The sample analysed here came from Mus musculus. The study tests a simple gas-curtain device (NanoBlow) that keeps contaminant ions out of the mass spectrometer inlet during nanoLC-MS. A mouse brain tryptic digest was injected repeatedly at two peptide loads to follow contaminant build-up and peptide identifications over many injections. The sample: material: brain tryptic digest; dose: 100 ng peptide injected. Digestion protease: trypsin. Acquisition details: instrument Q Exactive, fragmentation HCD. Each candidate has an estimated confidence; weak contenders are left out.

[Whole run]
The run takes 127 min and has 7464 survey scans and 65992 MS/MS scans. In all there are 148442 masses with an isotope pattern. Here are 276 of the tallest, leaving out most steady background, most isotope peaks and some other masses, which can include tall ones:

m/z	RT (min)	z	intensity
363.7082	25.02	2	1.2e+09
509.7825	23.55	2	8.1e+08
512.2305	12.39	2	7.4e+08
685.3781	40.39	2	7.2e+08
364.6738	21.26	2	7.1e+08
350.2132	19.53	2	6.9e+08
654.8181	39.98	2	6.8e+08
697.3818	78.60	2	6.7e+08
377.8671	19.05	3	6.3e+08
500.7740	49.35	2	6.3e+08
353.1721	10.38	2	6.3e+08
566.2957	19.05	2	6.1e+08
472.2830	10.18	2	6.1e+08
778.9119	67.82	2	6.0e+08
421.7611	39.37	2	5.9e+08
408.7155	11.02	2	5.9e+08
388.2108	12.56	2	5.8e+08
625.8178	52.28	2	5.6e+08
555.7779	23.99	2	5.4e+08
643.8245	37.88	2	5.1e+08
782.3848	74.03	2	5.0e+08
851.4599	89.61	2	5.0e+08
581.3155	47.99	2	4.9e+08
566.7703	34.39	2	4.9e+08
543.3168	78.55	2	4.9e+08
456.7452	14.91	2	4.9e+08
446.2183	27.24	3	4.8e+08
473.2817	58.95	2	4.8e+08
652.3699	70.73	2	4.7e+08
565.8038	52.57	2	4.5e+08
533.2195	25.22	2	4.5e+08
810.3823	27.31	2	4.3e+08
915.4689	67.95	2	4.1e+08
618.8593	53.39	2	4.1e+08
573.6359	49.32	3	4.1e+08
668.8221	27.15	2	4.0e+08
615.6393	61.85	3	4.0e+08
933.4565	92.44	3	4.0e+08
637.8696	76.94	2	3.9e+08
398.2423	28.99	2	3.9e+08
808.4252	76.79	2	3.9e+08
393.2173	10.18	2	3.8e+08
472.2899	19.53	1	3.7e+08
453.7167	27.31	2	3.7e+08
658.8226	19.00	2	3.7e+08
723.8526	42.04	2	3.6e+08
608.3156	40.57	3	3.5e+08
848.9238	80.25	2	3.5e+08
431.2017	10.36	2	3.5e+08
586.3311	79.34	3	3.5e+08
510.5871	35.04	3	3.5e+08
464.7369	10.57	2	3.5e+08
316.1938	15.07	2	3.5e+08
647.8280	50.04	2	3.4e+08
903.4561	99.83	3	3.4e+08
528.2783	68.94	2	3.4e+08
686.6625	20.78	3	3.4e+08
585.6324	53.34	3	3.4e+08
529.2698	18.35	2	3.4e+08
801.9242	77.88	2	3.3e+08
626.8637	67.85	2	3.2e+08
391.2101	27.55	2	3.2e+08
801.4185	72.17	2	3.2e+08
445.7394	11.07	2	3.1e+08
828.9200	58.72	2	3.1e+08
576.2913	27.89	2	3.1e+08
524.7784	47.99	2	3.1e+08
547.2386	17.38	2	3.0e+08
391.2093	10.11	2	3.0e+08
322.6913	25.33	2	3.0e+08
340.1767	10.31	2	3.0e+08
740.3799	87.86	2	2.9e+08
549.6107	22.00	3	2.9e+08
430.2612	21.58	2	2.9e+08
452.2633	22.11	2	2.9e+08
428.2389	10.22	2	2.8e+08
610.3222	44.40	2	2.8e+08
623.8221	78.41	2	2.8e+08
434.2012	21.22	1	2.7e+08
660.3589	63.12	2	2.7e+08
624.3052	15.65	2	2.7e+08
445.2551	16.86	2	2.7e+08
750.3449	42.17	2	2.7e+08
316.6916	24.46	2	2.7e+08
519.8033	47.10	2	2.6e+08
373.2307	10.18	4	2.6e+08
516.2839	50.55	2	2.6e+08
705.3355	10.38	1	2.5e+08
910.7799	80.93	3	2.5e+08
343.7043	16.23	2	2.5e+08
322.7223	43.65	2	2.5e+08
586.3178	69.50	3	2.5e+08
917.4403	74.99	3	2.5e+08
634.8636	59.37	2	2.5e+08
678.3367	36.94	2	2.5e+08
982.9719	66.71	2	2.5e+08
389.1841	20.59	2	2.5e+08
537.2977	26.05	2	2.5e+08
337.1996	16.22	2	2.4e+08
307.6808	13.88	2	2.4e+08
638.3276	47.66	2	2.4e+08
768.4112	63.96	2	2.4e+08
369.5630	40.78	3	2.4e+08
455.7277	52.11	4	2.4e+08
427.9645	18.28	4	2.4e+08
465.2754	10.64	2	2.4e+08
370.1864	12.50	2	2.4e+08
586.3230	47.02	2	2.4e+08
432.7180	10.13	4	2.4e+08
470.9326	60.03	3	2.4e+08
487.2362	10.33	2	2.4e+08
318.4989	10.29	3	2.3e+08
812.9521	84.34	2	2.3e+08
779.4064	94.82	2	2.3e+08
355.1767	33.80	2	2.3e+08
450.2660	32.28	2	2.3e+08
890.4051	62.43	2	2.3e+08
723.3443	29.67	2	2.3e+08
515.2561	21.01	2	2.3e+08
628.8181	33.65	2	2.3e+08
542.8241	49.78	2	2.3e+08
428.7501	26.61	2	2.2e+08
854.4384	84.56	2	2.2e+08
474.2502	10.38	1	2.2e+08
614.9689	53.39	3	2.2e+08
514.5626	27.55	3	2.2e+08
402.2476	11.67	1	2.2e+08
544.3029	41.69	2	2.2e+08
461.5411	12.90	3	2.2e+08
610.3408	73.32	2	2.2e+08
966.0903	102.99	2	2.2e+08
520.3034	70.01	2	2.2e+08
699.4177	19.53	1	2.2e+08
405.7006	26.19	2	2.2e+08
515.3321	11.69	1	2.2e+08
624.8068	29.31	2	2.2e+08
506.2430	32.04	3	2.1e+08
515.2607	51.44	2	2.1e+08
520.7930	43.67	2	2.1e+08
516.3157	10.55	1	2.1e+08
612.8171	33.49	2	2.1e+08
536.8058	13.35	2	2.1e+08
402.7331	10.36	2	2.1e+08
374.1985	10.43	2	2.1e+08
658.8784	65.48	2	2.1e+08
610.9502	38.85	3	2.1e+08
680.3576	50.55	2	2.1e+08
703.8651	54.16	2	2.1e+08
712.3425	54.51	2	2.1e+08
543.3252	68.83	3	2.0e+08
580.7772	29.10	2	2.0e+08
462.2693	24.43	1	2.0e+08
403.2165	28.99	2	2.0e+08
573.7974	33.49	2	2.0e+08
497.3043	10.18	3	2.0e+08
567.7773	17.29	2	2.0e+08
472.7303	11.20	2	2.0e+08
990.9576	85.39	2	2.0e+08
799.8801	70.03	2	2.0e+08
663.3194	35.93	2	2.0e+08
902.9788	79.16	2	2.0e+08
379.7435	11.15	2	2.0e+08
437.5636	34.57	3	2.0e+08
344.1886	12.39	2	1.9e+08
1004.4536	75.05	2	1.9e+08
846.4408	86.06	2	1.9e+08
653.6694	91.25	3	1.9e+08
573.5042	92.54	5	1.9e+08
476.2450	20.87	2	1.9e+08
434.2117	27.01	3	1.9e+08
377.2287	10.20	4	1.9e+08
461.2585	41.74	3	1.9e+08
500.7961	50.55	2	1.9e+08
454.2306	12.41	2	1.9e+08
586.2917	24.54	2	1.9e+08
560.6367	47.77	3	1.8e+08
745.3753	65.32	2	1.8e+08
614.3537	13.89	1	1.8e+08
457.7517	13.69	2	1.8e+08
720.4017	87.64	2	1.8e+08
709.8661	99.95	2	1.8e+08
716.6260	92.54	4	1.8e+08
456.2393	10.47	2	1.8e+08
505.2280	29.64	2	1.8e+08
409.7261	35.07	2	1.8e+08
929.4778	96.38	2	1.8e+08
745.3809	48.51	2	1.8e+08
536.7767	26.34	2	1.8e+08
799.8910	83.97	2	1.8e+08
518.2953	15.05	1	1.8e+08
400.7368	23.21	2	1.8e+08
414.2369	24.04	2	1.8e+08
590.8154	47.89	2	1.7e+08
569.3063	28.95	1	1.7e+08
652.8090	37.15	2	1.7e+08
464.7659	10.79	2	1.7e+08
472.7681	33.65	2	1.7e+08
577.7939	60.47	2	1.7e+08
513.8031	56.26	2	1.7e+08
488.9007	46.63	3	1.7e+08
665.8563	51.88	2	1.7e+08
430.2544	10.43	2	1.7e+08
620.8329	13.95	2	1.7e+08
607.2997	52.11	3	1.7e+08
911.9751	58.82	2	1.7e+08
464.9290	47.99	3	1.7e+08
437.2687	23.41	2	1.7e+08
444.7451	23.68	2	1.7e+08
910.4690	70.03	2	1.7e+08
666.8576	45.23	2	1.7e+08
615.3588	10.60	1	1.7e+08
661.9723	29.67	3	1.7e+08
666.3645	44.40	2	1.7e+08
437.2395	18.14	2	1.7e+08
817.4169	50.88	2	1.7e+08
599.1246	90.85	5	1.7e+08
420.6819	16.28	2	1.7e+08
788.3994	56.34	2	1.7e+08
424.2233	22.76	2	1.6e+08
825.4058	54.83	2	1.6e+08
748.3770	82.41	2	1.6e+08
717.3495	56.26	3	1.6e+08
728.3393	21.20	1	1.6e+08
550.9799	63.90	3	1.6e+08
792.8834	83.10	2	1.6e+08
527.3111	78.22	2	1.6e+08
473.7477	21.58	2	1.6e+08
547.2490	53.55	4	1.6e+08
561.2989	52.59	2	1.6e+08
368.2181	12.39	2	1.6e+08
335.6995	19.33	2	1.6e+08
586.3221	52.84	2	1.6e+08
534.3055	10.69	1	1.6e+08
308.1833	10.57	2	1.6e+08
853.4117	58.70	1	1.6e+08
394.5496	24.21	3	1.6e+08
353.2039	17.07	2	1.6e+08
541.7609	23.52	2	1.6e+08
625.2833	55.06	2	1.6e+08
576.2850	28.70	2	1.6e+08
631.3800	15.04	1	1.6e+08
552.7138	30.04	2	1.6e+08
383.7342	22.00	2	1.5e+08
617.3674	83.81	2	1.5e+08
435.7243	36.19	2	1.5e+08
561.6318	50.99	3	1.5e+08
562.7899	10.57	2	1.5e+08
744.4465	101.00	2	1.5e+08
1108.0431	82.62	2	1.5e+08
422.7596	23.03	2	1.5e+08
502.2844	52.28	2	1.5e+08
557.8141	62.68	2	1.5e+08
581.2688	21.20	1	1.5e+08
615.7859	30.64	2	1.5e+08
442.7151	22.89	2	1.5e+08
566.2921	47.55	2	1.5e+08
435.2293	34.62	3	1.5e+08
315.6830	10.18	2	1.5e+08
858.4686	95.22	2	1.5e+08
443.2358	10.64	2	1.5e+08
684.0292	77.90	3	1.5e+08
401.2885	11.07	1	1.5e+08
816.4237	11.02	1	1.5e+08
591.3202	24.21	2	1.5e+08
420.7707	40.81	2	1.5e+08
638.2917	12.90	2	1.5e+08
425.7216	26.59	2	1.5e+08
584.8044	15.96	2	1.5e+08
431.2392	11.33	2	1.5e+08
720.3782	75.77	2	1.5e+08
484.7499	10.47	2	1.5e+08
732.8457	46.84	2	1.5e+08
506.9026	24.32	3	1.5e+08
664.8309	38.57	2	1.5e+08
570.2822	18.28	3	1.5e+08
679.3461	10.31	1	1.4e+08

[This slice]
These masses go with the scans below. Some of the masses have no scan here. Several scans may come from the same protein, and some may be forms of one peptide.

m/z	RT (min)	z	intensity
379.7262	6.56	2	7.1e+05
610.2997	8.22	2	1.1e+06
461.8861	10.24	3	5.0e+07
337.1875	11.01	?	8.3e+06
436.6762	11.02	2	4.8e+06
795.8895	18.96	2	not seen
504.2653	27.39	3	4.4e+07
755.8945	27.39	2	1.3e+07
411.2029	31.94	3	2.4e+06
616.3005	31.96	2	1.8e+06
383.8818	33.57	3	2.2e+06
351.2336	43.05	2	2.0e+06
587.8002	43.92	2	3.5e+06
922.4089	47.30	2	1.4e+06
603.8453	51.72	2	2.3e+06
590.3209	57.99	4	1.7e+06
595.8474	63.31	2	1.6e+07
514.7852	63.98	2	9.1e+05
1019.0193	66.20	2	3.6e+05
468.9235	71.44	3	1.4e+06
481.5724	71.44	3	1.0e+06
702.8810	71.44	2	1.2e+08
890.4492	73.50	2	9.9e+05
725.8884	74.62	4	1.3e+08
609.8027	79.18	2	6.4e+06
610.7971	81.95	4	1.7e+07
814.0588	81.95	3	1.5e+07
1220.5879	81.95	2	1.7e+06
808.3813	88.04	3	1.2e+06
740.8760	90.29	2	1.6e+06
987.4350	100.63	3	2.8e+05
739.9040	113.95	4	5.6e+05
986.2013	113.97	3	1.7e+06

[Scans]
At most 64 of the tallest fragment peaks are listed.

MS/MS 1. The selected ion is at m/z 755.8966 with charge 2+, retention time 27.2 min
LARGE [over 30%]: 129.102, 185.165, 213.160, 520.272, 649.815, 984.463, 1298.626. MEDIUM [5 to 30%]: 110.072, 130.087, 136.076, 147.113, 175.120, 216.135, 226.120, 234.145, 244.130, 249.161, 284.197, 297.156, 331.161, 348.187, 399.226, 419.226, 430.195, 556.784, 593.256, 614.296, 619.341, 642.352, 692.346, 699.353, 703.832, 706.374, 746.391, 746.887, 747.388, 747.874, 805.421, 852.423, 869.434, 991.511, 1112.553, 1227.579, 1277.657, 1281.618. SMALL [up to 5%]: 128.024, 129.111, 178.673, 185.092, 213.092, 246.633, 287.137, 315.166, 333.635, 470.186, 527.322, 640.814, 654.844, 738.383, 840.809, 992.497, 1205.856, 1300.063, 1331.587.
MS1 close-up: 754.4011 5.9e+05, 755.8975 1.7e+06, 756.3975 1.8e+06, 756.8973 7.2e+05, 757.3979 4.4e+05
Assignment: IVADKDYSVTANSK (prob. 0.99)
Protein: L-lactate dehydrogenase B chain (Ldhb, P16125)
Annotated peaks: 147.113 (y1), 234.145 (y2), 348.187 (y3), 419.226 (y4), 520.272 (y5), 619.341 (y6), 706.374 (y7), 869.434 (y8), 984.463 (y9), 1112.553 (y10), 556.784 (y10^2), 1227.579 (y11), 614.296 (y11^2), 1298.626 (y12), 649.815 (y12^2), 699.353 (y13^2), 213.160 (b2), 284.197 (b3), 399.226 (b4), 527.322 (b5), 642.352 (b6), 805.421 (b7), 991.511 (b9), 1277.657 (b12), 129.102 (y1-18), 130.087 (y1-17), 216.135 (y2-18), 331.161 (y3-17), 852.423 (y8-17), 1281.618 (y12-17), 640.814 (y12-18^2), 185.165 (a2), 746.887 (prec-18^2), 747.388 (prec-17^2), 244.130 (int. DK), 287.137 (int. TAN), 315.166 (int. ADK), 430.195 (int. ADKD), 136.076 (imm(Y))

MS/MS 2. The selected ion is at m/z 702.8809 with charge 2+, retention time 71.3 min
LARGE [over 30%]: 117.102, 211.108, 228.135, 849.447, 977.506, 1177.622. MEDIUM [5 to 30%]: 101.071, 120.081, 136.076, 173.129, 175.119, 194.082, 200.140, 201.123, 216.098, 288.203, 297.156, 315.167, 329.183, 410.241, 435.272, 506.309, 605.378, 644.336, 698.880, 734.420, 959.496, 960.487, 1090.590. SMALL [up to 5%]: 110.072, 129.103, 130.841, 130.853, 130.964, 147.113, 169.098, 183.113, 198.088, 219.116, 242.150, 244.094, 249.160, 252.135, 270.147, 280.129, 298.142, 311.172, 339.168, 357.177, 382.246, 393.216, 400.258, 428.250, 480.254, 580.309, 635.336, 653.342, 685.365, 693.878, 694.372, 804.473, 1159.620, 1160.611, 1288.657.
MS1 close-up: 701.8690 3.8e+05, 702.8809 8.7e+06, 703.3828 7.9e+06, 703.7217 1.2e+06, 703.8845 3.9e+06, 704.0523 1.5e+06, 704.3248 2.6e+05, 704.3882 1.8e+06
Assignment: VQSLQDEVAFLR (prob. 0.99)
Protein: Neurofilament medium polypeptide (Nefm, P08553)
Annotated peaks: 175.119 (y1), 288.203 (y2), 435.272 (y3), 506.309 (y4), 605.378 (y5), 734.420 (y6), 849.447 (y7), 977.506 (y8), 1090.590 (y9), 1177.622 (y10), 653.342 (y11^2), 228.135 (b2), 315.167 (b3), 428.250 (b4), 959.496 (y8-18), 960.487 (y8-17), 480.254 (y8-18^2), 1159.620 (y10-18), 580.309 (y10-18^2), 1288.657 (y11-17), 644.336 (y11-18^2), 211.108 (b2-17), 297.156 (b3-18), 298.142 (b3-17), 410.241 (b4-18), 200.140 (a2), 400.258 (a4), 693.878 (prec-18^2), 694.372 (prec-17^2), 173.129 (int. SL-28), 183.113 (int. SL-18), 198.088 (int. QS-18), 201.123 (int. SL), 216.098 (int. QS), 242.150 (int. LQ), 244.094 (int. QD), 311.172 (int. QSL-18), 329.183 (int. QSL), 357.177 (int. LQD), 101.071 (imm(Q)), 120.081 (imm(F))

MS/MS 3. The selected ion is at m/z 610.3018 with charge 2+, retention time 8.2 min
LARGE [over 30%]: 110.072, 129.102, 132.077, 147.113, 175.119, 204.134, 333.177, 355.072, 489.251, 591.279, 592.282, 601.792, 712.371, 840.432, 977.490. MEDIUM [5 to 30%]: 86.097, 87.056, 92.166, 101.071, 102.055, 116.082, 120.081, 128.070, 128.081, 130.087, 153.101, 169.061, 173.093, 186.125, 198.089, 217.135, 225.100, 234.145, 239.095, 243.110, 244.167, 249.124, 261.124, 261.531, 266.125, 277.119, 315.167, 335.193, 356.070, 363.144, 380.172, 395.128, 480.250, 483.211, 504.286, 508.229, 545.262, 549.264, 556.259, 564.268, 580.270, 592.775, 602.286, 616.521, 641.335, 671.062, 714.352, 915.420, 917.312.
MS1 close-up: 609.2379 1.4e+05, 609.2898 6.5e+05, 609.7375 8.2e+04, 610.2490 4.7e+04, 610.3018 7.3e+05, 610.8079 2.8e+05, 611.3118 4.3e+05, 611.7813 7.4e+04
Assignment: (+57.02)-GQHQAHSLER (prob. 0.55)
Protein: Myelin proteolipid protein (Plp1, P60202), if the peptide is right
Annotated peaks: 175.119 (y1), 504.286 (y4), 641.335 (y5), 712.371 (y6), 840.432 (y7), 977.490 (y8), 489.251 (y8^2), 243.110 (b2), 380.172 (b3), 508.229 (b4), 480.250 (y8-18^2), 225.100 (b2-18), 363.144 (b3-17), 87.056 (a1), 601.792 (prec-17^2), 86.097 (imm(L/I)), 101.071 (imm(Q)), 102.055 (imm(E)), 110.072 (imm(H))

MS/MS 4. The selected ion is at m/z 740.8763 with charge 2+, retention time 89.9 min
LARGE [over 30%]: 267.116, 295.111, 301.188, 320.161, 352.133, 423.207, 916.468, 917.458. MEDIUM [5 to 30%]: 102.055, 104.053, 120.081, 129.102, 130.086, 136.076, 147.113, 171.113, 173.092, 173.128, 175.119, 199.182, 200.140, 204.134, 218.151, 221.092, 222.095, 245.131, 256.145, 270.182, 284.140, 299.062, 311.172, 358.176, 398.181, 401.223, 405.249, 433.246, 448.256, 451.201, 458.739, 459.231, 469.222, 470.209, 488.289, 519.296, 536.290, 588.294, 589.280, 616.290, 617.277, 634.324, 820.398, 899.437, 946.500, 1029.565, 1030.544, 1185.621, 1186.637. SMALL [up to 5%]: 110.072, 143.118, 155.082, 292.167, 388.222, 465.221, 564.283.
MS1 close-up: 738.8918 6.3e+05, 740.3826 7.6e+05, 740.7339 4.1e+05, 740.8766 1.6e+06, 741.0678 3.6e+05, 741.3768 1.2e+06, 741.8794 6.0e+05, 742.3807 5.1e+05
Assignment: MYGVLPWN(+0.98)AFPGK (prob. 0.99)
Protein: Myelin proteolipid protein (Plp1, P60202)
Annotated peaks: 147.113 (y1), 204.134 (y2), 301.188 (y3), 448.256 (y4), 519.296 (y5), 634.324 (y6), 820.398 (y7), 917.458 (y8), 459.231 (y8^2), 1030.544 (y9), 1186.637 (y11), 295.111 (b2), 352.133 (b3), 451.201 (b4), 564.283 (b5), 129.102 (y1-18), 130.086 (y1-17), 267.116 (a2), 423.207 (a4), 536.290 (a5), 155.082 (int. PG), 221.092 (int. YG), 245.131 (int. FP), 256.145 (int. PW-28), 270.182 (int. GVL), 284.140 (int. PW), 320.161 (int. YGV), 433.246 (int. YGVL), 617.277 (int. PWN(+0.98)AF), 104.053 (imm(M)), 120.081 (imm(F)), 136.076 (imm(Y))

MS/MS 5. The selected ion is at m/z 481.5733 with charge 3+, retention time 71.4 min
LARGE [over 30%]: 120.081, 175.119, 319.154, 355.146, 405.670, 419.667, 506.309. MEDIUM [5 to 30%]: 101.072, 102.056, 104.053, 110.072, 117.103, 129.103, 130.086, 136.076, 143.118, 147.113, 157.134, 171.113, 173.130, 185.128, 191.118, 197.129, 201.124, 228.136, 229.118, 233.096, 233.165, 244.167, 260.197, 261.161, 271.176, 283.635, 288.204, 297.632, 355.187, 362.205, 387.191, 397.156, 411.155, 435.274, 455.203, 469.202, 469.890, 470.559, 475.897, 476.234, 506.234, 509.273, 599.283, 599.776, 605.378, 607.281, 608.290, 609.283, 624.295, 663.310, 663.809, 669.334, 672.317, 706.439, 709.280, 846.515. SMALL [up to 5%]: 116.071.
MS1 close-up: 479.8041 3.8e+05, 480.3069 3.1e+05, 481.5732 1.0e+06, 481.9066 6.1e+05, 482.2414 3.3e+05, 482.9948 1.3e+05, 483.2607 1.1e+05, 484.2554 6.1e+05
Against scan 2, this peptide measures about 37.95 Da heavier. The peaks in common include that scan's b2, y1, y2, y3, y4 and y5. Moved by the same mass, divided by the ion's charge: that scan's y11^2 to 672.317.
Assignment: VQSLQDEVAFLR + a calcium ion in place of two protons (+37.947 Da) (site open) (prob. 0.90)
Protein: Neurofilament medium polypeptide (Nefm, P08553)
Annotated peaks: 175.119 (y1), 288.204 (y2), 435.274 (y3), 506.309 (y4), 605.378 (y5), 608.290 (y10^2), 672.317 (y11^2), 228.136 (b2), 709.280 (b6), 271.176 (y2-17), 599.283 (y10-18^2), 599.776 (y10-17^2), 663.310 (y11-18^2), 663.809 (y11-17^2), 475.897 (prec-17^3), 101.072 (imm(Q)), 102.056 (imm(E)), 120.081 (imm(F)), 476.234 (prec-17^3+i)

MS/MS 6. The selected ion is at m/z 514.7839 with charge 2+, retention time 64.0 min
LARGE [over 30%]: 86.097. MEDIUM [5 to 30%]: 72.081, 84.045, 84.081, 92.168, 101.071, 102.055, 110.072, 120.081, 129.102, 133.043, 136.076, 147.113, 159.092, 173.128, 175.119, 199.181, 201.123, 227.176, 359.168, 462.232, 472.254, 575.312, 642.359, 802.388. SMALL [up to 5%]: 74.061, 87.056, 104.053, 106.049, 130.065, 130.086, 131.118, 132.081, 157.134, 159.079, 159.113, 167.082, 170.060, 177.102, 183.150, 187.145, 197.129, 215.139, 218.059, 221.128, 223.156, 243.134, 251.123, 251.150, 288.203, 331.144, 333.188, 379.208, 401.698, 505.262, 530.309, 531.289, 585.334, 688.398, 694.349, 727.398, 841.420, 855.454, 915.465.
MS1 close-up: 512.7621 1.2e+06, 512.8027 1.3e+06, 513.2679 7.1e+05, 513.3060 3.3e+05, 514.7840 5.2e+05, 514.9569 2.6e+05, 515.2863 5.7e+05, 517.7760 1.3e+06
Assignment: LLC(+57.02)GLLSD(-18.01)R (prob. 0.65) or LLC(+57.02)GLLS(-18.01)DR (prob. 0.20)
Localization is not certain.
Protein: Macrophage migration inhibitory factor (Mif, P34884)
Annotated peaks for the leading candidate: 175.119 (y1), 359.168 (y3), 472.254 (y4), 585.334 (y5), 642.359 (y6), 802.388 (y7), 401.698 (y7^2), 915.465 (y8), 227.176 (b2), 199.181 (a2), 173.128 (int. LS-28), 201.123 (int. LS), 218.059 (int. C(+57.02)G), 331.144 (int. LC(+57.02)G), 86.097 (imm(L/I)), 133.043 (imm(C(cam)))

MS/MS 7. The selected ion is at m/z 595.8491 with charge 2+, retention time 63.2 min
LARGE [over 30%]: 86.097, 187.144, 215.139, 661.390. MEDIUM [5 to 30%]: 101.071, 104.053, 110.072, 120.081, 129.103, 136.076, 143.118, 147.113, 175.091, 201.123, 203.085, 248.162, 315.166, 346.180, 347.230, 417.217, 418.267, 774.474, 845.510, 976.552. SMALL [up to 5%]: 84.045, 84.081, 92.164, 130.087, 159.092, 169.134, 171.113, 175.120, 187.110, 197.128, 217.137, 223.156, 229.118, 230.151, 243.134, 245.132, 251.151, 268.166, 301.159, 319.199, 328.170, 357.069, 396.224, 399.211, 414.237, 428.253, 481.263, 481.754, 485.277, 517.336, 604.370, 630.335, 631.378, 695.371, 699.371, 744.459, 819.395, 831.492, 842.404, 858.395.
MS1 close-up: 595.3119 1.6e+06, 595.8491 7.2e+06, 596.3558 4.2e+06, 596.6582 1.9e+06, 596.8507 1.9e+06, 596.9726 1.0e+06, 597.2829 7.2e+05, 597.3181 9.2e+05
Assignment: TLMALGSVAVTK (prob. 0.99)
Protein: Transgelin-3 (Tagln3, Q9R1Q8)
Annotated peaks: 147.113 (y1), 248.162 (y2), 347.230 (y3), 418.267 (y4), 517.336 (y5), 604.370 (y6), 661.390 (y7), 774.474 (y8), 845.510 (y9), 976.552 (y10), 215.139 (b2), 346.180 (b3), 417.217 (b4), 129.103 (y1-18), 130.087 (y1-17), 230.151 (y2-18), 197.128 (b2-18), 328.170 (b3-18), 399.211 (b4-18), 187.144 (a2), 143.118 (int. LG-28), 171.113 (int. LG), 175.091 (int. MA-28), 187.110 (int. SV), 201.123 (int. VT), 203.085 (int. MA), 217.137 (int. LM-28), 245.132 (int. LM), 315.166 (int. GSVA), 84.081 (imm(K-17)), 86.097 (imm(L/I)), 104.053 (imm(M))

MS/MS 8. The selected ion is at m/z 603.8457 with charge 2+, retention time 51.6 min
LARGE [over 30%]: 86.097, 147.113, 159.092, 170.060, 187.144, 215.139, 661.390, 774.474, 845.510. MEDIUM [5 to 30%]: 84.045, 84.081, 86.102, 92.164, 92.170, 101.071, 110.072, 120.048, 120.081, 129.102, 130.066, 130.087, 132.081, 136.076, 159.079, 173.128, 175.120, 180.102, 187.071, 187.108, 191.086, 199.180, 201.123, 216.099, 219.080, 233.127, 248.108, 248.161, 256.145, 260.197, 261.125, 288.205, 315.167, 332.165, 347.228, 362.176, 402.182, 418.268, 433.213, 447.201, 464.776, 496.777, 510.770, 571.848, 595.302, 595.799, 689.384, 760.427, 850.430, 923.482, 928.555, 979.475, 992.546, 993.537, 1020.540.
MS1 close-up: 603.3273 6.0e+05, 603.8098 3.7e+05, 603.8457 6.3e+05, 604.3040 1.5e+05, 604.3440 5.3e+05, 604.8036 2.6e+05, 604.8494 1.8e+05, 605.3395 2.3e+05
Compared with scan 7, this peptide measures about 15.99 Da heavier. The peaks in common include scan 7's b2, y1, y2, y3, y4, y7, y8 and y9. Moved by the same mass: scan 7's b3 to 362.176, b4 to 433.213, y10 to 992.546.
Assignment: TLM(+15.99)ALGSVAVTK (prob. 0.99)
Protein: Transgelin-3 (Tagln3, Q9R1Q8)
Annotated peaks: 147.113 (y1), 248.161 (y2), 347.228 (y3), 418.268 (y4), 661.390 (y7), 774.474 (y8), 845.510 (y9), 992.546 (y10), 496.777 (y10^2), 215.139 (b2), 362.176 (b3), 433.213 (b4), 129.102 (y1-18), 130.087 (y1-17), 464.776 (y10-64^2), 187.144 (a2), 571.848 (prec-64^2), 173.128 (int. VT-28), 187.108 (int. SV), 191.086 (int. M(+15.99)A-28), 201.123 (int. VT), 219.080 (int. M(+15.99)A), 315.167 (int. GSVA), 332.165 (int. LM(+15.99)A), 84.081 (imm(K-17)), 86.097 (imm(L/I))

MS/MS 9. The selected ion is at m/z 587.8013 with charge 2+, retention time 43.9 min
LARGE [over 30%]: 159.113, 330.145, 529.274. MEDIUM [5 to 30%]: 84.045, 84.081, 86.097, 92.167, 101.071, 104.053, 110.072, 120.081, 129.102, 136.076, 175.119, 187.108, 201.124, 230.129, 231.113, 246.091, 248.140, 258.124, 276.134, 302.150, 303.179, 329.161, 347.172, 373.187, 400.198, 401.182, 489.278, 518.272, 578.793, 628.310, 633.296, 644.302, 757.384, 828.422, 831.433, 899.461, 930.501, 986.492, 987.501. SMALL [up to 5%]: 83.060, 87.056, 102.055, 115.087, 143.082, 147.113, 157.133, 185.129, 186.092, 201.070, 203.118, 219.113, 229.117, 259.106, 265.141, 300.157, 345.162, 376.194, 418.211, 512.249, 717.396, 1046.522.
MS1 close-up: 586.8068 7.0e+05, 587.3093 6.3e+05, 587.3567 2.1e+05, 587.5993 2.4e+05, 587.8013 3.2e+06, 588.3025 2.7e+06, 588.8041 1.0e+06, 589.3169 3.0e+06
Assignment: QFAALDPEQR (prob. 0.99)
Protein: PHD finger protein 24 (Phf24, Q80TL4)
Annotated peaks: 175.119 (y1), 303.179 (y2), 529.274 (y4), 644.302 (y5), 757.384 (y6), 828.422 (y7), 899.461 (y8), 1046.522 (y9), 276.134 (b2), 347.172 (b3), 418.211 (b4), 512.249 (y4-17), 258.124 (b2-18), 259.106 (b2-17), 329.161 (b3-18), 330.145 (b3-17), 400.198 (b4-18), 401.182 (b4-17), 628.310 (b6-18), 101.071 (a1), 248.140 (a2), 578.793 (prec-18^2), 115.087 (int. AA-28), 143.082 (int. AA), 157.133 (int. AL-28), 185.129 (int. AL), 201.124 (int. LD-28), 219.113 (int. FA), 229.117 (int. LD), 300.157 (int. ALD), 84.045 (imm(E-18)), 86.097 (imm(L/I)), 102.055 (imm(E)), 120.081 (imm(F))

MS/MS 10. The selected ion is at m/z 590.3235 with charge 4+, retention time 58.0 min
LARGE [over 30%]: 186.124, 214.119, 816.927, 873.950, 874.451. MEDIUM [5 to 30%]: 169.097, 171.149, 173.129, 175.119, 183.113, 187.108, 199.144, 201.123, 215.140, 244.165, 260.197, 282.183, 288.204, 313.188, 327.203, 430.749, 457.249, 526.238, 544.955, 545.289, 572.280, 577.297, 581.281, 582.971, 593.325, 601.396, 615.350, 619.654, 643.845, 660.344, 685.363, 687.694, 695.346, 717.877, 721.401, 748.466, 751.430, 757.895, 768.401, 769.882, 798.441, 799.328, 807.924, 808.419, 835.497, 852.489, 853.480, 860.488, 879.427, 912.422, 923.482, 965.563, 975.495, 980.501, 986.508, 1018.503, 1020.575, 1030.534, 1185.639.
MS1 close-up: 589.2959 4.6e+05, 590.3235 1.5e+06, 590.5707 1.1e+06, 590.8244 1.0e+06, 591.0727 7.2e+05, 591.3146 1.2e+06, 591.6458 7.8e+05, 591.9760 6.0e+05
Assignment: ISVVNVNPTNIRPHSDTPEIR (prob. 0.99)
Protein: Traf2 and NCK-interacting protein kinase (Tnik, P83510)
Annotated peaks: 175.119 (y1), 288.204 (y2), 615.350 (y5), 717.877 (y12^2), 768.401 (y13^2), 816.927 (y14^2), 544.955 (y14^3), 873.950 (y15^2), 582.971 (y15^3), 923.482 (y16^2), 980.501 (y17^2), 201.123 (b2), 807.924 (y14-18^2), 808.419 (y14-17^2), 183.113 (b2-18), 282.183 (b3-18), 173.129 (a2), 313.188 (int. VVN), 545.289 (y14^3+i), 874.451 (y15^2+i)
Likely co-fragmented peptide: ASGQSFEVILK [z=2] - 260.197 (y2), 601.396 (y5), 748.466 (y6), 835.497 (y7), 1020.575 (y9)

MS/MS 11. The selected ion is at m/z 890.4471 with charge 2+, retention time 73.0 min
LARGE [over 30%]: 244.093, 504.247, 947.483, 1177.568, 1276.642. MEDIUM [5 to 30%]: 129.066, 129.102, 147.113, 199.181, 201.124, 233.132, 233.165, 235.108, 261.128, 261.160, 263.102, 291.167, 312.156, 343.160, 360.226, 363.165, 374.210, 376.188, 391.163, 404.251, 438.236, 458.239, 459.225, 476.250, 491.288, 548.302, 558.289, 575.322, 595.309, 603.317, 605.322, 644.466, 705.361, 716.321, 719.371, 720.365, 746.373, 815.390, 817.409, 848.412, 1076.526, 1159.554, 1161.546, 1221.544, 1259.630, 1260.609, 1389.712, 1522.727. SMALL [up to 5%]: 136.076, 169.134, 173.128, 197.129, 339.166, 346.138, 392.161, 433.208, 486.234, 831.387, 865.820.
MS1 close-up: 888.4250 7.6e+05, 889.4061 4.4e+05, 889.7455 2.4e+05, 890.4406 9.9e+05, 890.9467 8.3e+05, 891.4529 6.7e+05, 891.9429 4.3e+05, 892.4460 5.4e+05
Assignment: GADFLVTEVENGGSLGSK (prob. 0.99)
Protein: Pyruvate kinase PKM (Pkm, P52480)
Annotated peaks: 147.113 (y1), 291.167 (y3), 404.251 (y4), 491.288 (y5), 548.302 (y6), 605.322 (y7), 719.371 (y8), 848.412 (y9), 947.483 (y10), 1076.526 (y11), 1177.568 (y12), 1276.642 (y13), 129.066 (b2), 244.093 (b3), 391.163 (b4), 504.247 (b5), 603.317 (b6), 129.102 (y1-18), 831.387 (y9-17), 1159.554 (y12-18), 817.409 (y16-18^2), 486.234 (b5-18), 815.390 (b8-18), 363.165 (a4), 476.250 (a5), 575.322 (a6), 173.128 (int. VT-28), 201.124 (int. VT), 233.165 (int. FL-28), 235.108 (int. DF-28), 261.160 (int. FL), 263.102 (int. DF), 343.160 (int. VEN), 360.226 (int. FLV), 376.188 (int. DFL)

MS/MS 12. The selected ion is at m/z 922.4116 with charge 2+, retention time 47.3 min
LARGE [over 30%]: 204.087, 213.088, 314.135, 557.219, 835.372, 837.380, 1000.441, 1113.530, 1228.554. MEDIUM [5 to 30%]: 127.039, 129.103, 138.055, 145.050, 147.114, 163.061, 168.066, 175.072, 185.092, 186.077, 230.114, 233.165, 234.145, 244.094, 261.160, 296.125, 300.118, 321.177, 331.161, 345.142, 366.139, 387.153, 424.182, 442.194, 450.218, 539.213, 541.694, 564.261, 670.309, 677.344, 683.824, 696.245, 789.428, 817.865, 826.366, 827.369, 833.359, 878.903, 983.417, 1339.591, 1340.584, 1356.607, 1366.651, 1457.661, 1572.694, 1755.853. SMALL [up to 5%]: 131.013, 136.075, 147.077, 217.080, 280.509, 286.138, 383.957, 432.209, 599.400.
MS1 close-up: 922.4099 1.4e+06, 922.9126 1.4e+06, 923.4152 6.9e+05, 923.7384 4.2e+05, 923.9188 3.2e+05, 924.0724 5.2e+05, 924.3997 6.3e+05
Assignment: SSPDTQDLYC(+57.02)LNESSK (prob. 0.99)
Protein: BDNF/NT-3 growth factors receptor (Ntrk2, P15209)
Annotated peaks: 147.114 (y1), 234.145 (y2), 321.177 (y3), 450.218 (y4), 564.261 (y5), 677.344 (y6), 837.380 (y7), 1000.441 (y8), 1113.530 (y9), 1228.554 (y10), 1356.607 (y11), 1457.661 (y12), 1572.694 (y13), 835.372 (y14^2), 878.903 (y15^2), 175.072 (b2), 387.153 (b4), 129.103 (y1-18), 432.209 (y4-18), 983.417 (y8-17), 1339.591 (y11-17), 826.366 (b8-18), 147.077 (a2), 185.092 (int. SP), 213.088 (int. PD), 217.080 (int. DT), 230.114 (int. TQ), 244.094 (int. QD), 296.125 (int. PDT-18), 300.118 (int. SPD), 314.135 (int. PDT), 345.142 (int. DTQ), 442.194 (int. PDTQ), 557.219 (int. PDTQD), 670.309 (int. PDTQDL), 136.075 (imm(Y)), 827.369 (b8-18+i), 1340.584 (y11-17+i)

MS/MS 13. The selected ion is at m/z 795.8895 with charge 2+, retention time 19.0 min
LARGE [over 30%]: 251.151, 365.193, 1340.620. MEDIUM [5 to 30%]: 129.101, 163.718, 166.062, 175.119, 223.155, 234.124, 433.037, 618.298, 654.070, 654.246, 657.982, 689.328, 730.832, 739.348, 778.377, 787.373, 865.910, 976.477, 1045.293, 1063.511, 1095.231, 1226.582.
Assignment: LHNYSSTVAGQNSGR (prob. 0.99)
Protein: Glutamate receptor ionotropic, NMDA 2B (Grin2b, Q01097)
Annotated peaks: 175.119 (y1), 618.298 (y6), 689.328 (y7), 976.477 (y10), 1063.511 (y11), 1226.582 (y12), 1340.620 (y13), 739.348 (y14^2), 251.151 (b2), 365.193 (b3), 730.832 (y14-17^2), 223.155 (a2), 787.373 (prec-17^2)

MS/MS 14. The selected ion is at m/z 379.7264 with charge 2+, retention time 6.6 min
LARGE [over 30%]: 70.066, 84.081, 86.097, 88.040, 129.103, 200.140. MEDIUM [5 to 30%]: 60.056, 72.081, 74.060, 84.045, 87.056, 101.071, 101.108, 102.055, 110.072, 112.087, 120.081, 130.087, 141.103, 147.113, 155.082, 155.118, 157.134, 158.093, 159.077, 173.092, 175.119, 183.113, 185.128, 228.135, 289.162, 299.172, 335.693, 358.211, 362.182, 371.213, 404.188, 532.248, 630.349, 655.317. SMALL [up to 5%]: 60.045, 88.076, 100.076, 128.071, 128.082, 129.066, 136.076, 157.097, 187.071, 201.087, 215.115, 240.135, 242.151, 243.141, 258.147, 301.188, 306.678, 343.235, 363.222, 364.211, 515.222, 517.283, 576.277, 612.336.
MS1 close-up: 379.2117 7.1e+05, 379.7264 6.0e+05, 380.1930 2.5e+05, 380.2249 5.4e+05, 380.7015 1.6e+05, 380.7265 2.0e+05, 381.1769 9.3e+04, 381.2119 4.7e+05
Assignment: KAESPVK (prob. 0.90)
Protein: Neurofilament medium polypeptide (Nefm, P08553)
Annotated peaks: 147.113 (y1), 343.235 (y3), 630.349 (y6), 200.140 (b2), 612.336 (b6), 129.103 (y1-18), 130.087 (y1-17), 183.113 (b2-17), 101.108 (a1), 301.188 (a3), 371.213 (prec-17^2), 60.045 (imm(S)), 70.066 (imm(P)), 72.081 (imm(V)), 84.045 (imm(E-18)), 84.081 (imm(K-17)), 102.055 (imm(E))

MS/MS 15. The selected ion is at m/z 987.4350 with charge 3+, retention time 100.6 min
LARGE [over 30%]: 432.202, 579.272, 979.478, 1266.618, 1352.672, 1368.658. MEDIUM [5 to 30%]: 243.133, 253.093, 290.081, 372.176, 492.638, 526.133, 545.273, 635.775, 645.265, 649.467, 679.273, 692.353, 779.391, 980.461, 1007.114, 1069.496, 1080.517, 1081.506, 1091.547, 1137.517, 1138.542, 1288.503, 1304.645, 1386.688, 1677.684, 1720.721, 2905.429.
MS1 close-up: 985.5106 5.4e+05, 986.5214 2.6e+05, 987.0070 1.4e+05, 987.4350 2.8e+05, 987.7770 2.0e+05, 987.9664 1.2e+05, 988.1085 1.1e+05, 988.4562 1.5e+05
Assignment: EPVVNDEM(+15.99)C(+57.02)DVC(+57.02)EVWTAESLFPC(+57.02)R isolated at M+2 (prob. 0.80) or EPVVN(+0.98)DEM(+15.99)C(+57.02)DVC(+57.02)EVWTAESLFPC(+57.02)R isolated at M+1 (prob. 0.05)
The extra dalton could be deamidation or an isotope peak.
Protein: PHD finger protein 24 (Phf24, Q80TL4)
Annotated peaks for the leading candidate: 432.202 (y3), 579.272 (y4), 692.353 (y5), 779.391 (y6), 979.478 (y8), 1080.517 (y9), 1266.618 (y10)

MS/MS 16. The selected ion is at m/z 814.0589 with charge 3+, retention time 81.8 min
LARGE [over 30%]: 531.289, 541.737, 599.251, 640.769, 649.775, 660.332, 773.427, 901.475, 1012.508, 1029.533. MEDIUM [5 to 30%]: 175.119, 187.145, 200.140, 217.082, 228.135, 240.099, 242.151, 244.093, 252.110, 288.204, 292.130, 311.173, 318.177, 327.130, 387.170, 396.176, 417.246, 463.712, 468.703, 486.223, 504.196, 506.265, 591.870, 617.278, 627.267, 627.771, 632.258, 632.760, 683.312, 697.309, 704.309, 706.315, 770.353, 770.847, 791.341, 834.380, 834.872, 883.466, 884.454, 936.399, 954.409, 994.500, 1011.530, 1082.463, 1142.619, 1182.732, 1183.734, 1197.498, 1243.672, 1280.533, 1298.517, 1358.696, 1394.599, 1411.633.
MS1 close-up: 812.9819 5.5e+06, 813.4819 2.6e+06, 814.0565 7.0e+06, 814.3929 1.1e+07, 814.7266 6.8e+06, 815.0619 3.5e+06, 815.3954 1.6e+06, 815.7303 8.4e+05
Assignment: HNHDLSSYQDTIQQLENELR (prob. 0.99)
Protein: Neurofilament medium polypeptide (Nefm, P08553)
Annotated peaks: 175.119 (y1), 288.204 (y2), 417.246 (y3), 531.289 (y4), 660.332 (y5), 901.475 (y7), 1029.533 (y8), 1142.619 (y9), 1243.672 (y10), 1358.696 (y11), 252.110 (b2), 504.196 (b4), 617.278 (b5), 704.309 (b6), 791.341 (b7), 396.176 (b7^2), 954.409 (b8), 1082.463 (b9), 541.737 (b9^2), 1197.498 (b10), 599.251 (b10^2), 649.775 (b11^2), 1411.633 (b12), 706.315 (b12^2), 770.353 (b13^2), 834.380 (b14^2), 883.466 (y7-18), 884.454 (y7-17), 1011.530 (y8-18), 1012.508 (y8-17), 506.265 (y8-18^2), 387.170 (b7-18^2), 936.399 (b8-18), 468.703 (b8-18^2), 1280.533 (b11-18), 640.769 (b11-18^2), 1394.599 (b12-17), 697.309 (b12-18^2), 217.082 (int. DT), 242.151 (int. IQ), 244.093 (int. QD), 292.130 (int. YQ), 486.223 (int. LENE)

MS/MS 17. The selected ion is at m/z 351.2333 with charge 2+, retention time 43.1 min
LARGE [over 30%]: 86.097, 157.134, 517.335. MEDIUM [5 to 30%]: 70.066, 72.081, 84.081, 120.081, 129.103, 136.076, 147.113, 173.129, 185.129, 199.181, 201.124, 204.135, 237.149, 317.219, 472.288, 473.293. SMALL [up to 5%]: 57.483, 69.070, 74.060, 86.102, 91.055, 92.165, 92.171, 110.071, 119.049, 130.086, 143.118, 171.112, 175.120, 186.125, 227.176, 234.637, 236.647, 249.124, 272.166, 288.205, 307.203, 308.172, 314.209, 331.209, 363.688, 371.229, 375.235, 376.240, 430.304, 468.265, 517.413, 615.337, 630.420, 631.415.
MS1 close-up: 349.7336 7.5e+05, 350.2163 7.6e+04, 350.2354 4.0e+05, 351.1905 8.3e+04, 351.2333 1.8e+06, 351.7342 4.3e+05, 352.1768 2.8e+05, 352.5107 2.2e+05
Assignment: ALSLIGK (prob. 0.50) or AISILGK (prob. 0.50)
Leucine and isoleucine cannot be told apart here.
Protein: L-lactate dehydrogenase B chain (Ldhb, P16125) (or a close relative)
Annotated peaks for the leading candidate: 147.113 (y1), 204.135 (y2), 317.219 (y3), 430.304 (y4), 517.335 (y5), 630.420 (y6), 185.129 (b2), 129.103 (y1-18), 130.086 (y1-17), 186.125 (y2-18), 307.203 (y6-17^2), 157.134 (a2), 143.118 (int. IG-28), 171.112 (int. IG), 173.129 (int. LS-28), 199.181 (int. LI-28), 201.124 (int. LS), 227.176 (int. LI), 314.209 (int. LSL), 371.229 (int. SLIG), 84.081 (imm(K-17)), 86.097 (imm(L/I))

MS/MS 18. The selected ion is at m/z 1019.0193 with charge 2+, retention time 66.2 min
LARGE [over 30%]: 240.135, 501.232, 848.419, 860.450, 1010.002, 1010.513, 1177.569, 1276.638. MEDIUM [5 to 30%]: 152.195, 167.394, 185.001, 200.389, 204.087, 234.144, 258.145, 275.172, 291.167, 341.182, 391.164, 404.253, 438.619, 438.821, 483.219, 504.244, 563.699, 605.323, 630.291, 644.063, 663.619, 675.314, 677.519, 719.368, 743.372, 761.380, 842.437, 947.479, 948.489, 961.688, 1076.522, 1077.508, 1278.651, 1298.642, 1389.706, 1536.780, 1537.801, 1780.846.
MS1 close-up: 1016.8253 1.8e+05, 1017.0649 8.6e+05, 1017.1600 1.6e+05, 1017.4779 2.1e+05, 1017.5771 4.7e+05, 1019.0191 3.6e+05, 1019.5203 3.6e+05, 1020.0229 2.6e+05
Against scan 11, this peptide measures about 257.14 Da heavier. The peaks in common include that scan's y4, y7, y8, y9, y10, y11, y12 and y13. Moved by the same mass: that scan's b3 to 501.232 (b5 here), b5 to 761.380 (b7 here), b6 to 860.450 (b8 here).
Assignment: EKGADFLVTEVENGGSLGSK (prob. 0.99)
Protein: Pyruvate kinase PKM (Pkm, P52480)
Annotated peaks: 234.144 (y2), 291.167 (y3), 404.253 (y4), 605.323 (y7), 719.368 (y8), 848.419 (y9), 947.479 (y10), 1076.522 (y11), 1177.569 (y12), 1276.638 (y13), 1389.706 (y14), 1536.780 (y15), 258.145 (b2), 501.232 (b5), 761.380 (b7), 860.450 (b8), 240.135 (b2-18), 483.219 (b5-18), 630.291 (b6-18), 743.372 (b7-18), 842.437 (b8-18), 1010.002 (prec-18^2), 1010.513 (prec-17^2), 391.164 (int. GADF), 948.489 (y10+i)

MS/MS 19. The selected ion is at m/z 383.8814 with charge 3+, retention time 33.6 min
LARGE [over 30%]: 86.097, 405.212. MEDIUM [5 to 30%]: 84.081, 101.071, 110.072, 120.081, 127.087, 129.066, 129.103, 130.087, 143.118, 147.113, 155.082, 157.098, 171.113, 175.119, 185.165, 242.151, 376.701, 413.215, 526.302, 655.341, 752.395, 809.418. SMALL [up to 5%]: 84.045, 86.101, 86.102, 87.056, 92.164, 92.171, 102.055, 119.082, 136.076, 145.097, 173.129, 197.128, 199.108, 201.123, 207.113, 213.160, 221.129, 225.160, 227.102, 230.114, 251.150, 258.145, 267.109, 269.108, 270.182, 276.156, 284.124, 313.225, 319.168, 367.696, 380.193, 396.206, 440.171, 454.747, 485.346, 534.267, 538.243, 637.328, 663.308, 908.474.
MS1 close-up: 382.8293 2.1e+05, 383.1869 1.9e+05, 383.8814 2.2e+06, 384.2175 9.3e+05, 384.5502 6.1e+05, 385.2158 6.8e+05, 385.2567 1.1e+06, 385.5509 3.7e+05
Assignment: AGLVGPELHEK (prob. 0.99)
Protein: Plectin (Plec, Q9QXS1)
Annotated peaks: 147.113 (y1), 276.156 (y2), 413.215 (y3), 207.113 (y3^2), 526.302 (y4), 655.341 (y5), 752.395 (y6), 376.701 (y6^2), 809.418 (y7), 405.212 (y7^2), 454.747 (y8^2), 129.066 (b2), 242.151 (b3), 129.103 (y1-18), 130.087 (y1-17), 258.145 (y2-18), 637.328 (y5-18), 319.168 (y5-18^2), 367.696 (y6-18^2), 396.206 (y7-18^2), 101.071 (a2), 127.087 (int. GP-28), 143.118 (int. GL-28), 155.082 (int. GP), 157.098 (int. VG), 171.113 (int. GL), 185.165 (int. LV-28), 199.108 (int. PE-28), 213.160 (int. LV), 227.102 (int. PE), 251.150 (int. LH), 267.109 (int. HE), 270.182 (int. GLV), 284.124 (int. GPE), 380.193 (int. ELH), 84.045 (imm(E-18)), 84.081 (imm(K-17)), 86.097 (imm(L/I)), 102.055 (imm(E)), 110.072 (imm(H))

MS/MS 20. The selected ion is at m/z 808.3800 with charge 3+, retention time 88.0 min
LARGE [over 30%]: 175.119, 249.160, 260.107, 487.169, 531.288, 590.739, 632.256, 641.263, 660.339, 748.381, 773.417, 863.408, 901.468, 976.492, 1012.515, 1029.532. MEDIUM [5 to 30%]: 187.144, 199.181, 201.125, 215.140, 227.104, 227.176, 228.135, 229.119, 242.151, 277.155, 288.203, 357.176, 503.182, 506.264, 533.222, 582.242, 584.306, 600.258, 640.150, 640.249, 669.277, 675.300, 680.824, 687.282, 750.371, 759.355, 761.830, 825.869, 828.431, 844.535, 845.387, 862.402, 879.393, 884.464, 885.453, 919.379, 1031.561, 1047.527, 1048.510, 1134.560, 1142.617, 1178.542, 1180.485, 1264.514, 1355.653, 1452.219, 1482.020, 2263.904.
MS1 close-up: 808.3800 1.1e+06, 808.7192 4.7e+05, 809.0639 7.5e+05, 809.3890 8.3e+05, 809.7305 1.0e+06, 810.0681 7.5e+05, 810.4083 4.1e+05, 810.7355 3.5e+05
Compared with scan 16, the neutral mass is about 17.04 Da lighter. Recurring here: scan 16's y1, y2, y4, y5, y7, y8 and y9. Moved by the same mass, divided by the ion's charge: that scan's b4 to 487.169, b6 to 687.282, b9^2 to 533.222, b10 to 1180.485, b10^2 to 590.739.
Assignment: HN(-17.03)HDLSSYQDTIQQLENELR (prob. 0.70)
Protein: Neurofilament medium polypeptide (Nefm, P08553), if the peptide is right
Annotated peaks: 175.119 (y1), 288.203 (y2), 531.288 (y4), 660.339 (y5), 773.417 (y6), 901.468 (y7), 1029.532 (y8), 1142.617 (y9), 487.169 (b4), 600.258 (b5), 687.282 (b6), 533.222 (b9^2), 1180.485 (b10), 590.739 (b10^2), 641.263 (b11^2), 761.830 (b13^2), 825.869 (b14^2), 884.464 (y7-17), 1012.515 (y8-17), 506.264 (y8-18^2), 582.242 (b5-18), 669.277 (b6-18), 919.379 (b8-18), 632.256 (b11-18^2), 187.144 (int. TI-28), 201.125 (int. LS), 215.140 (int. TI), 229.119 (int. DL), 242.151 (int. IQ), 357.176 (int. LEN)

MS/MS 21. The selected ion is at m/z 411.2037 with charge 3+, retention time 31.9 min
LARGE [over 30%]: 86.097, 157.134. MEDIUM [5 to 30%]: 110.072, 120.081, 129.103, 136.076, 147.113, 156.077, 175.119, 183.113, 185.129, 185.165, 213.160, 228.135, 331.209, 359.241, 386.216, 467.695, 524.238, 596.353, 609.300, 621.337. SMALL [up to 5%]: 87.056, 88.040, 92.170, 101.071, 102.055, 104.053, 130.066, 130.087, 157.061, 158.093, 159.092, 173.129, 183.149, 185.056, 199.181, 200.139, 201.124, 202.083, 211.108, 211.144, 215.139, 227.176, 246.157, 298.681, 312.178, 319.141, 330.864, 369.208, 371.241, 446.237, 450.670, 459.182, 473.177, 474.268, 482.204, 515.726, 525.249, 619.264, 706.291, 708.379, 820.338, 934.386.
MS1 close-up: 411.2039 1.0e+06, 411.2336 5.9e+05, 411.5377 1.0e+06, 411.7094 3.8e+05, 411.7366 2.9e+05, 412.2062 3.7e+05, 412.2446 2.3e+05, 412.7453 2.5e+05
Assignment: ALLNNSHYYH (prob. 0.99)
Protein: Dihydrolipoyl dehydrogenase, mitochondrial (Dld, O08749)
Annotated peaks: 156.077 (y1), 319.141 (y2), 482.204 (y3), 619.264 (y4), 706.291 (y5), 820.338 (y6), 934.386 (y7), 467.695 (y7^2), 524.238 (y8^2), 185.129 (b2), 459.182 (y7-17^2), 515.726 (y8-17^2), 157.134 (a2), 199.181 (int. LL-28), 200.139 (int. LN-28), 202.083 (int. NS), 227.176 (int. LL), 228.135 (int. LN), 86.097 (imm(L/I)), 87.056 (imm(N)), 110.072 (imm(H)), 136.076 (imm(Y))

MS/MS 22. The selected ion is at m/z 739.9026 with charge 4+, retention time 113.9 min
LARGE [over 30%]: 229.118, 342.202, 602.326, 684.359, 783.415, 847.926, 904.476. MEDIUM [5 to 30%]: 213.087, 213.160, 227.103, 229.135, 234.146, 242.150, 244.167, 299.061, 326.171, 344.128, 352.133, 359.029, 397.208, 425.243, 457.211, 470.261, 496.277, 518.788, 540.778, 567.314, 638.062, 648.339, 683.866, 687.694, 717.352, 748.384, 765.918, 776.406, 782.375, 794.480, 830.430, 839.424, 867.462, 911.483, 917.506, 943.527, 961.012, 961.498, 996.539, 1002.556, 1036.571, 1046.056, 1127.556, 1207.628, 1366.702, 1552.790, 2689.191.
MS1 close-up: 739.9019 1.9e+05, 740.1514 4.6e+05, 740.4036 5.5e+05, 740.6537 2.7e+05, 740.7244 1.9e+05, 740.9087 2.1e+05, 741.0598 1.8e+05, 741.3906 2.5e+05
Assignment: DLLQPEVAVALLEAQAGTGHIIDPATSAR (prob. 0.99)
Protein: Plectin (Plec, Q9QXS1)
Annotated peaks: 602.326 (y6), 717.352 (y7), 830.430 (y8), 943.527 (y9), 648.339 (y13^2), 1366.702 (y14), 683.866 (y14^2), 783.415 (y16^2), 847.926 (y17^2), 904.476 (y18^2), 961.012 (y19^2), 996.539 (y20^2), 1046.056 (y21^2), 229.118 (b2), 342.202 (b3), 470.261 (b4), 567.314 (b5), 1036.571 (b10), 839.424 (y17-17^2), 213.087 (int. DP), 227.103 (int. PE), 242.150 (int. LQ), 326.171 (int. PEV), 397.208 (int. PEVA), 496.277 (int. PEVAV)

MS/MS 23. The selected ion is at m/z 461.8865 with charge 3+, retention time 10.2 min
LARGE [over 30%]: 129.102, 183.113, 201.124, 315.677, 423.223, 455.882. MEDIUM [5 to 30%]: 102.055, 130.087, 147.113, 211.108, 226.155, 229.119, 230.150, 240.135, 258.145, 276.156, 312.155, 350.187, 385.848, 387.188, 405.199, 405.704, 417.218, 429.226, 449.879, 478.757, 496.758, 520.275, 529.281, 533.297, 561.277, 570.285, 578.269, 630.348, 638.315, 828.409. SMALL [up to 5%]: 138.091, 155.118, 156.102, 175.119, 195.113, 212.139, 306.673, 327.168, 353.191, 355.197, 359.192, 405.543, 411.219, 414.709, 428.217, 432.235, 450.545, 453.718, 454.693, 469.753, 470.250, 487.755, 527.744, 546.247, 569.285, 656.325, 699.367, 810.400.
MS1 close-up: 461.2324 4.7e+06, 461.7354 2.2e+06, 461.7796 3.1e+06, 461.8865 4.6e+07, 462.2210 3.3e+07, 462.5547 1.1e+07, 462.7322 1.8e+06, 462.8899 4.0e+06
Assignment: EVTKES(+79.97)PKEEK (prob. 0.95)
Protein: Neurofilament medium polypeptide (Nefm, P08553)
Annotated peaks: 147.113 (y1), 276.156 (y2), 405.199 (y3), 533.297 (y4), 630.348 (y5), 315.677 (y5^2), 527.744 (y8^2), 578.269 (y9^2), 385.848 (y9^3), 229.119 (b2), 129.102 (y1-18), 130.087 (y1-17), 258.145 (y2-18), 387.188 (y3-18), 306.673 (y5-18^2), 699.367 (y6-98), 350.187 (y6-98^2), 828.409 (y7-98), 414.709 (y7-98^2), 454.693 (y7-18^2), 478.757 (y8-98^2), 529.281 (y9-98^2), 211.108 (b2-18), 312.155 (b3-18), 656.325 (b6-98), 102.055 (a1), 201.124 (a2), 429.226 (prec-98^3), 455.882 (prec-18^3), 212.139 (int. TK-18), 226.155 (int. PK), 230.150 (int. TK), 355.197 (int. PKE), 359.192 (int. TKE)

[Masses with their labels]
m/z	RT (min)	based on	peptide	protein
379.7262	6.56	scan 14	KAESPVK	Nefm
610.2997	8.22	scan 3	(+57.02)-GQHQAHSLER (uncertain)	Plp1, if the peptide is right
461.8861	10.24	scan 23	EVTKES(+79.97)PKEEK	Nefm
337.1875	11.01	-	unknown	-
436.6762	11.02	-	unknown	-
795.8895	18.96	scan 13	LHNYSSTVAGQNSGR	Grin2b
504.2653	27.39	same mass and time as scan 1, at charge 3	IVADKDYSVTANSK	Ldhb
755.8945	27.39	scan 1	IVADKDYSVTANSK	Ldhb
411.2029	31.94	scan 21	ALLNNSHYYH	Dld
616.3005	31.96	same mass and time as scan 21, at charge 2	ALLNNSHYYH	Dld
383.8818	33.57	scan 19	AGLVGPELHEK	Plec
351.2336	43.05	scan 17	ALSLIGK (I or L uncertain)	Ldhb (or a close relative)
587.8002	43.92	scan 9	QFAALDPEQR	Phf24
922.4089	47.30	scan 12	SSPDTQDLYC(+57.02)LNESSK	Ntrk2
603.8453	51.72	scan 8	TLM(+15.99)ALGSVAVTK	Tagln3
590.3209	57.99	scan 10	ISVVNVNPTNIRPHSDTPEIR	Tnik
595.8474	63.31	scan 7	TLMALGSVAVTK	Tagln3
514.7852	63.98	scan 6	LLC(+57.02)GLLSD(-18.01)R (site uncertain)	Mif
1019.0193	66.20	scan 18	EKGADFLVTEVENGGSLGSK	Pkm
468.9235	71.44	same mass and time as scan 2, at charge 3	VQSLQDEVAFLR	Nefm
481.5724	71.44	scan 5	VQSLQDEVAFLR + a calcium ion in place of two protons (+37.947 Da) (site open)	Nefm
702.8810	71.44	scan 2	VQSLQDEVAFLR	Nefm
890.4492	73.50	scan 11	GADFLVTEVENGGSLGSK	Pkm
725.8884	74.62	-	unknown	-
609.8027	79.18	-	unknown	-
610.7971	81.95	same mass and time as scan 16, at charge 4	HNHDLSSYQDTIQQLENELR	Nefm
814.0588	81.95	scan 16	HNHDLSSYQDTIQQLENELR	Nefm
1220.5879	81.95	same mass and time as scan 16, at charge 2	HNHDLSSYQDTIQQLENELR	Nefm
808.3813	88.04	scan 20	HN(-17.03)HDLSSYQDTIQQLENELR (uncertain)	Nefm, if the peptide is right
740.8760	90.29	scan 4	MYGVLPWN(+0.98)AFPGK	Plp1
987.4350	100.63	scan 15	EPVVNDEM(+15.99)C(+57.02)DVC(+57.02)EVWTAESLFPC(+57.02)R isolated at M+2 (uncertain)	Phf24
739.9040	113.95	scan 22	DLLQPEVAVALLEAQAGTGHIIDPATSAR	Plec
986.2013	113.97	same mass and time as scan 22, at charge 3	DLLQPEVAVALLEAQAGTGHIIDPATSAR	Plec

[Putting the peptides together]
- Scans 1 and 17: 2 peptides of L-lactate dehydrogenase B chain (Ldhb, P16125). These scans cover residues 37-43 and 78-91 of its 334 residues. 1 of the peptides could also come from a close relative.
- Scans 2, 5, 14, 16 and 23: 4 peptides of Neurofilament medium polypeptide (Nefm, P08553). These scans cover residues 222-233, 350-369, 640-650 and 666-672 of its 848 residues. Scan 20 may belong here too.
- Scans 9 and 15: 2 peptides of PHD finger protein 24 (Phf24, Q80TL4). These scans cover residues 125-148 and 251-260 of its 400 residues.
- Scans 11 and 18: 2 peptides of Pyruvate kinase PKM (Pkm, P52480). These scans cover residues 187-206 of its 531 residues.
- Scans 19 and 22: 2 peptides of Plectin (Plec, Q9QXS1). These scans cover residues 3191-3219 and 3228-3238 of its 4691 residues.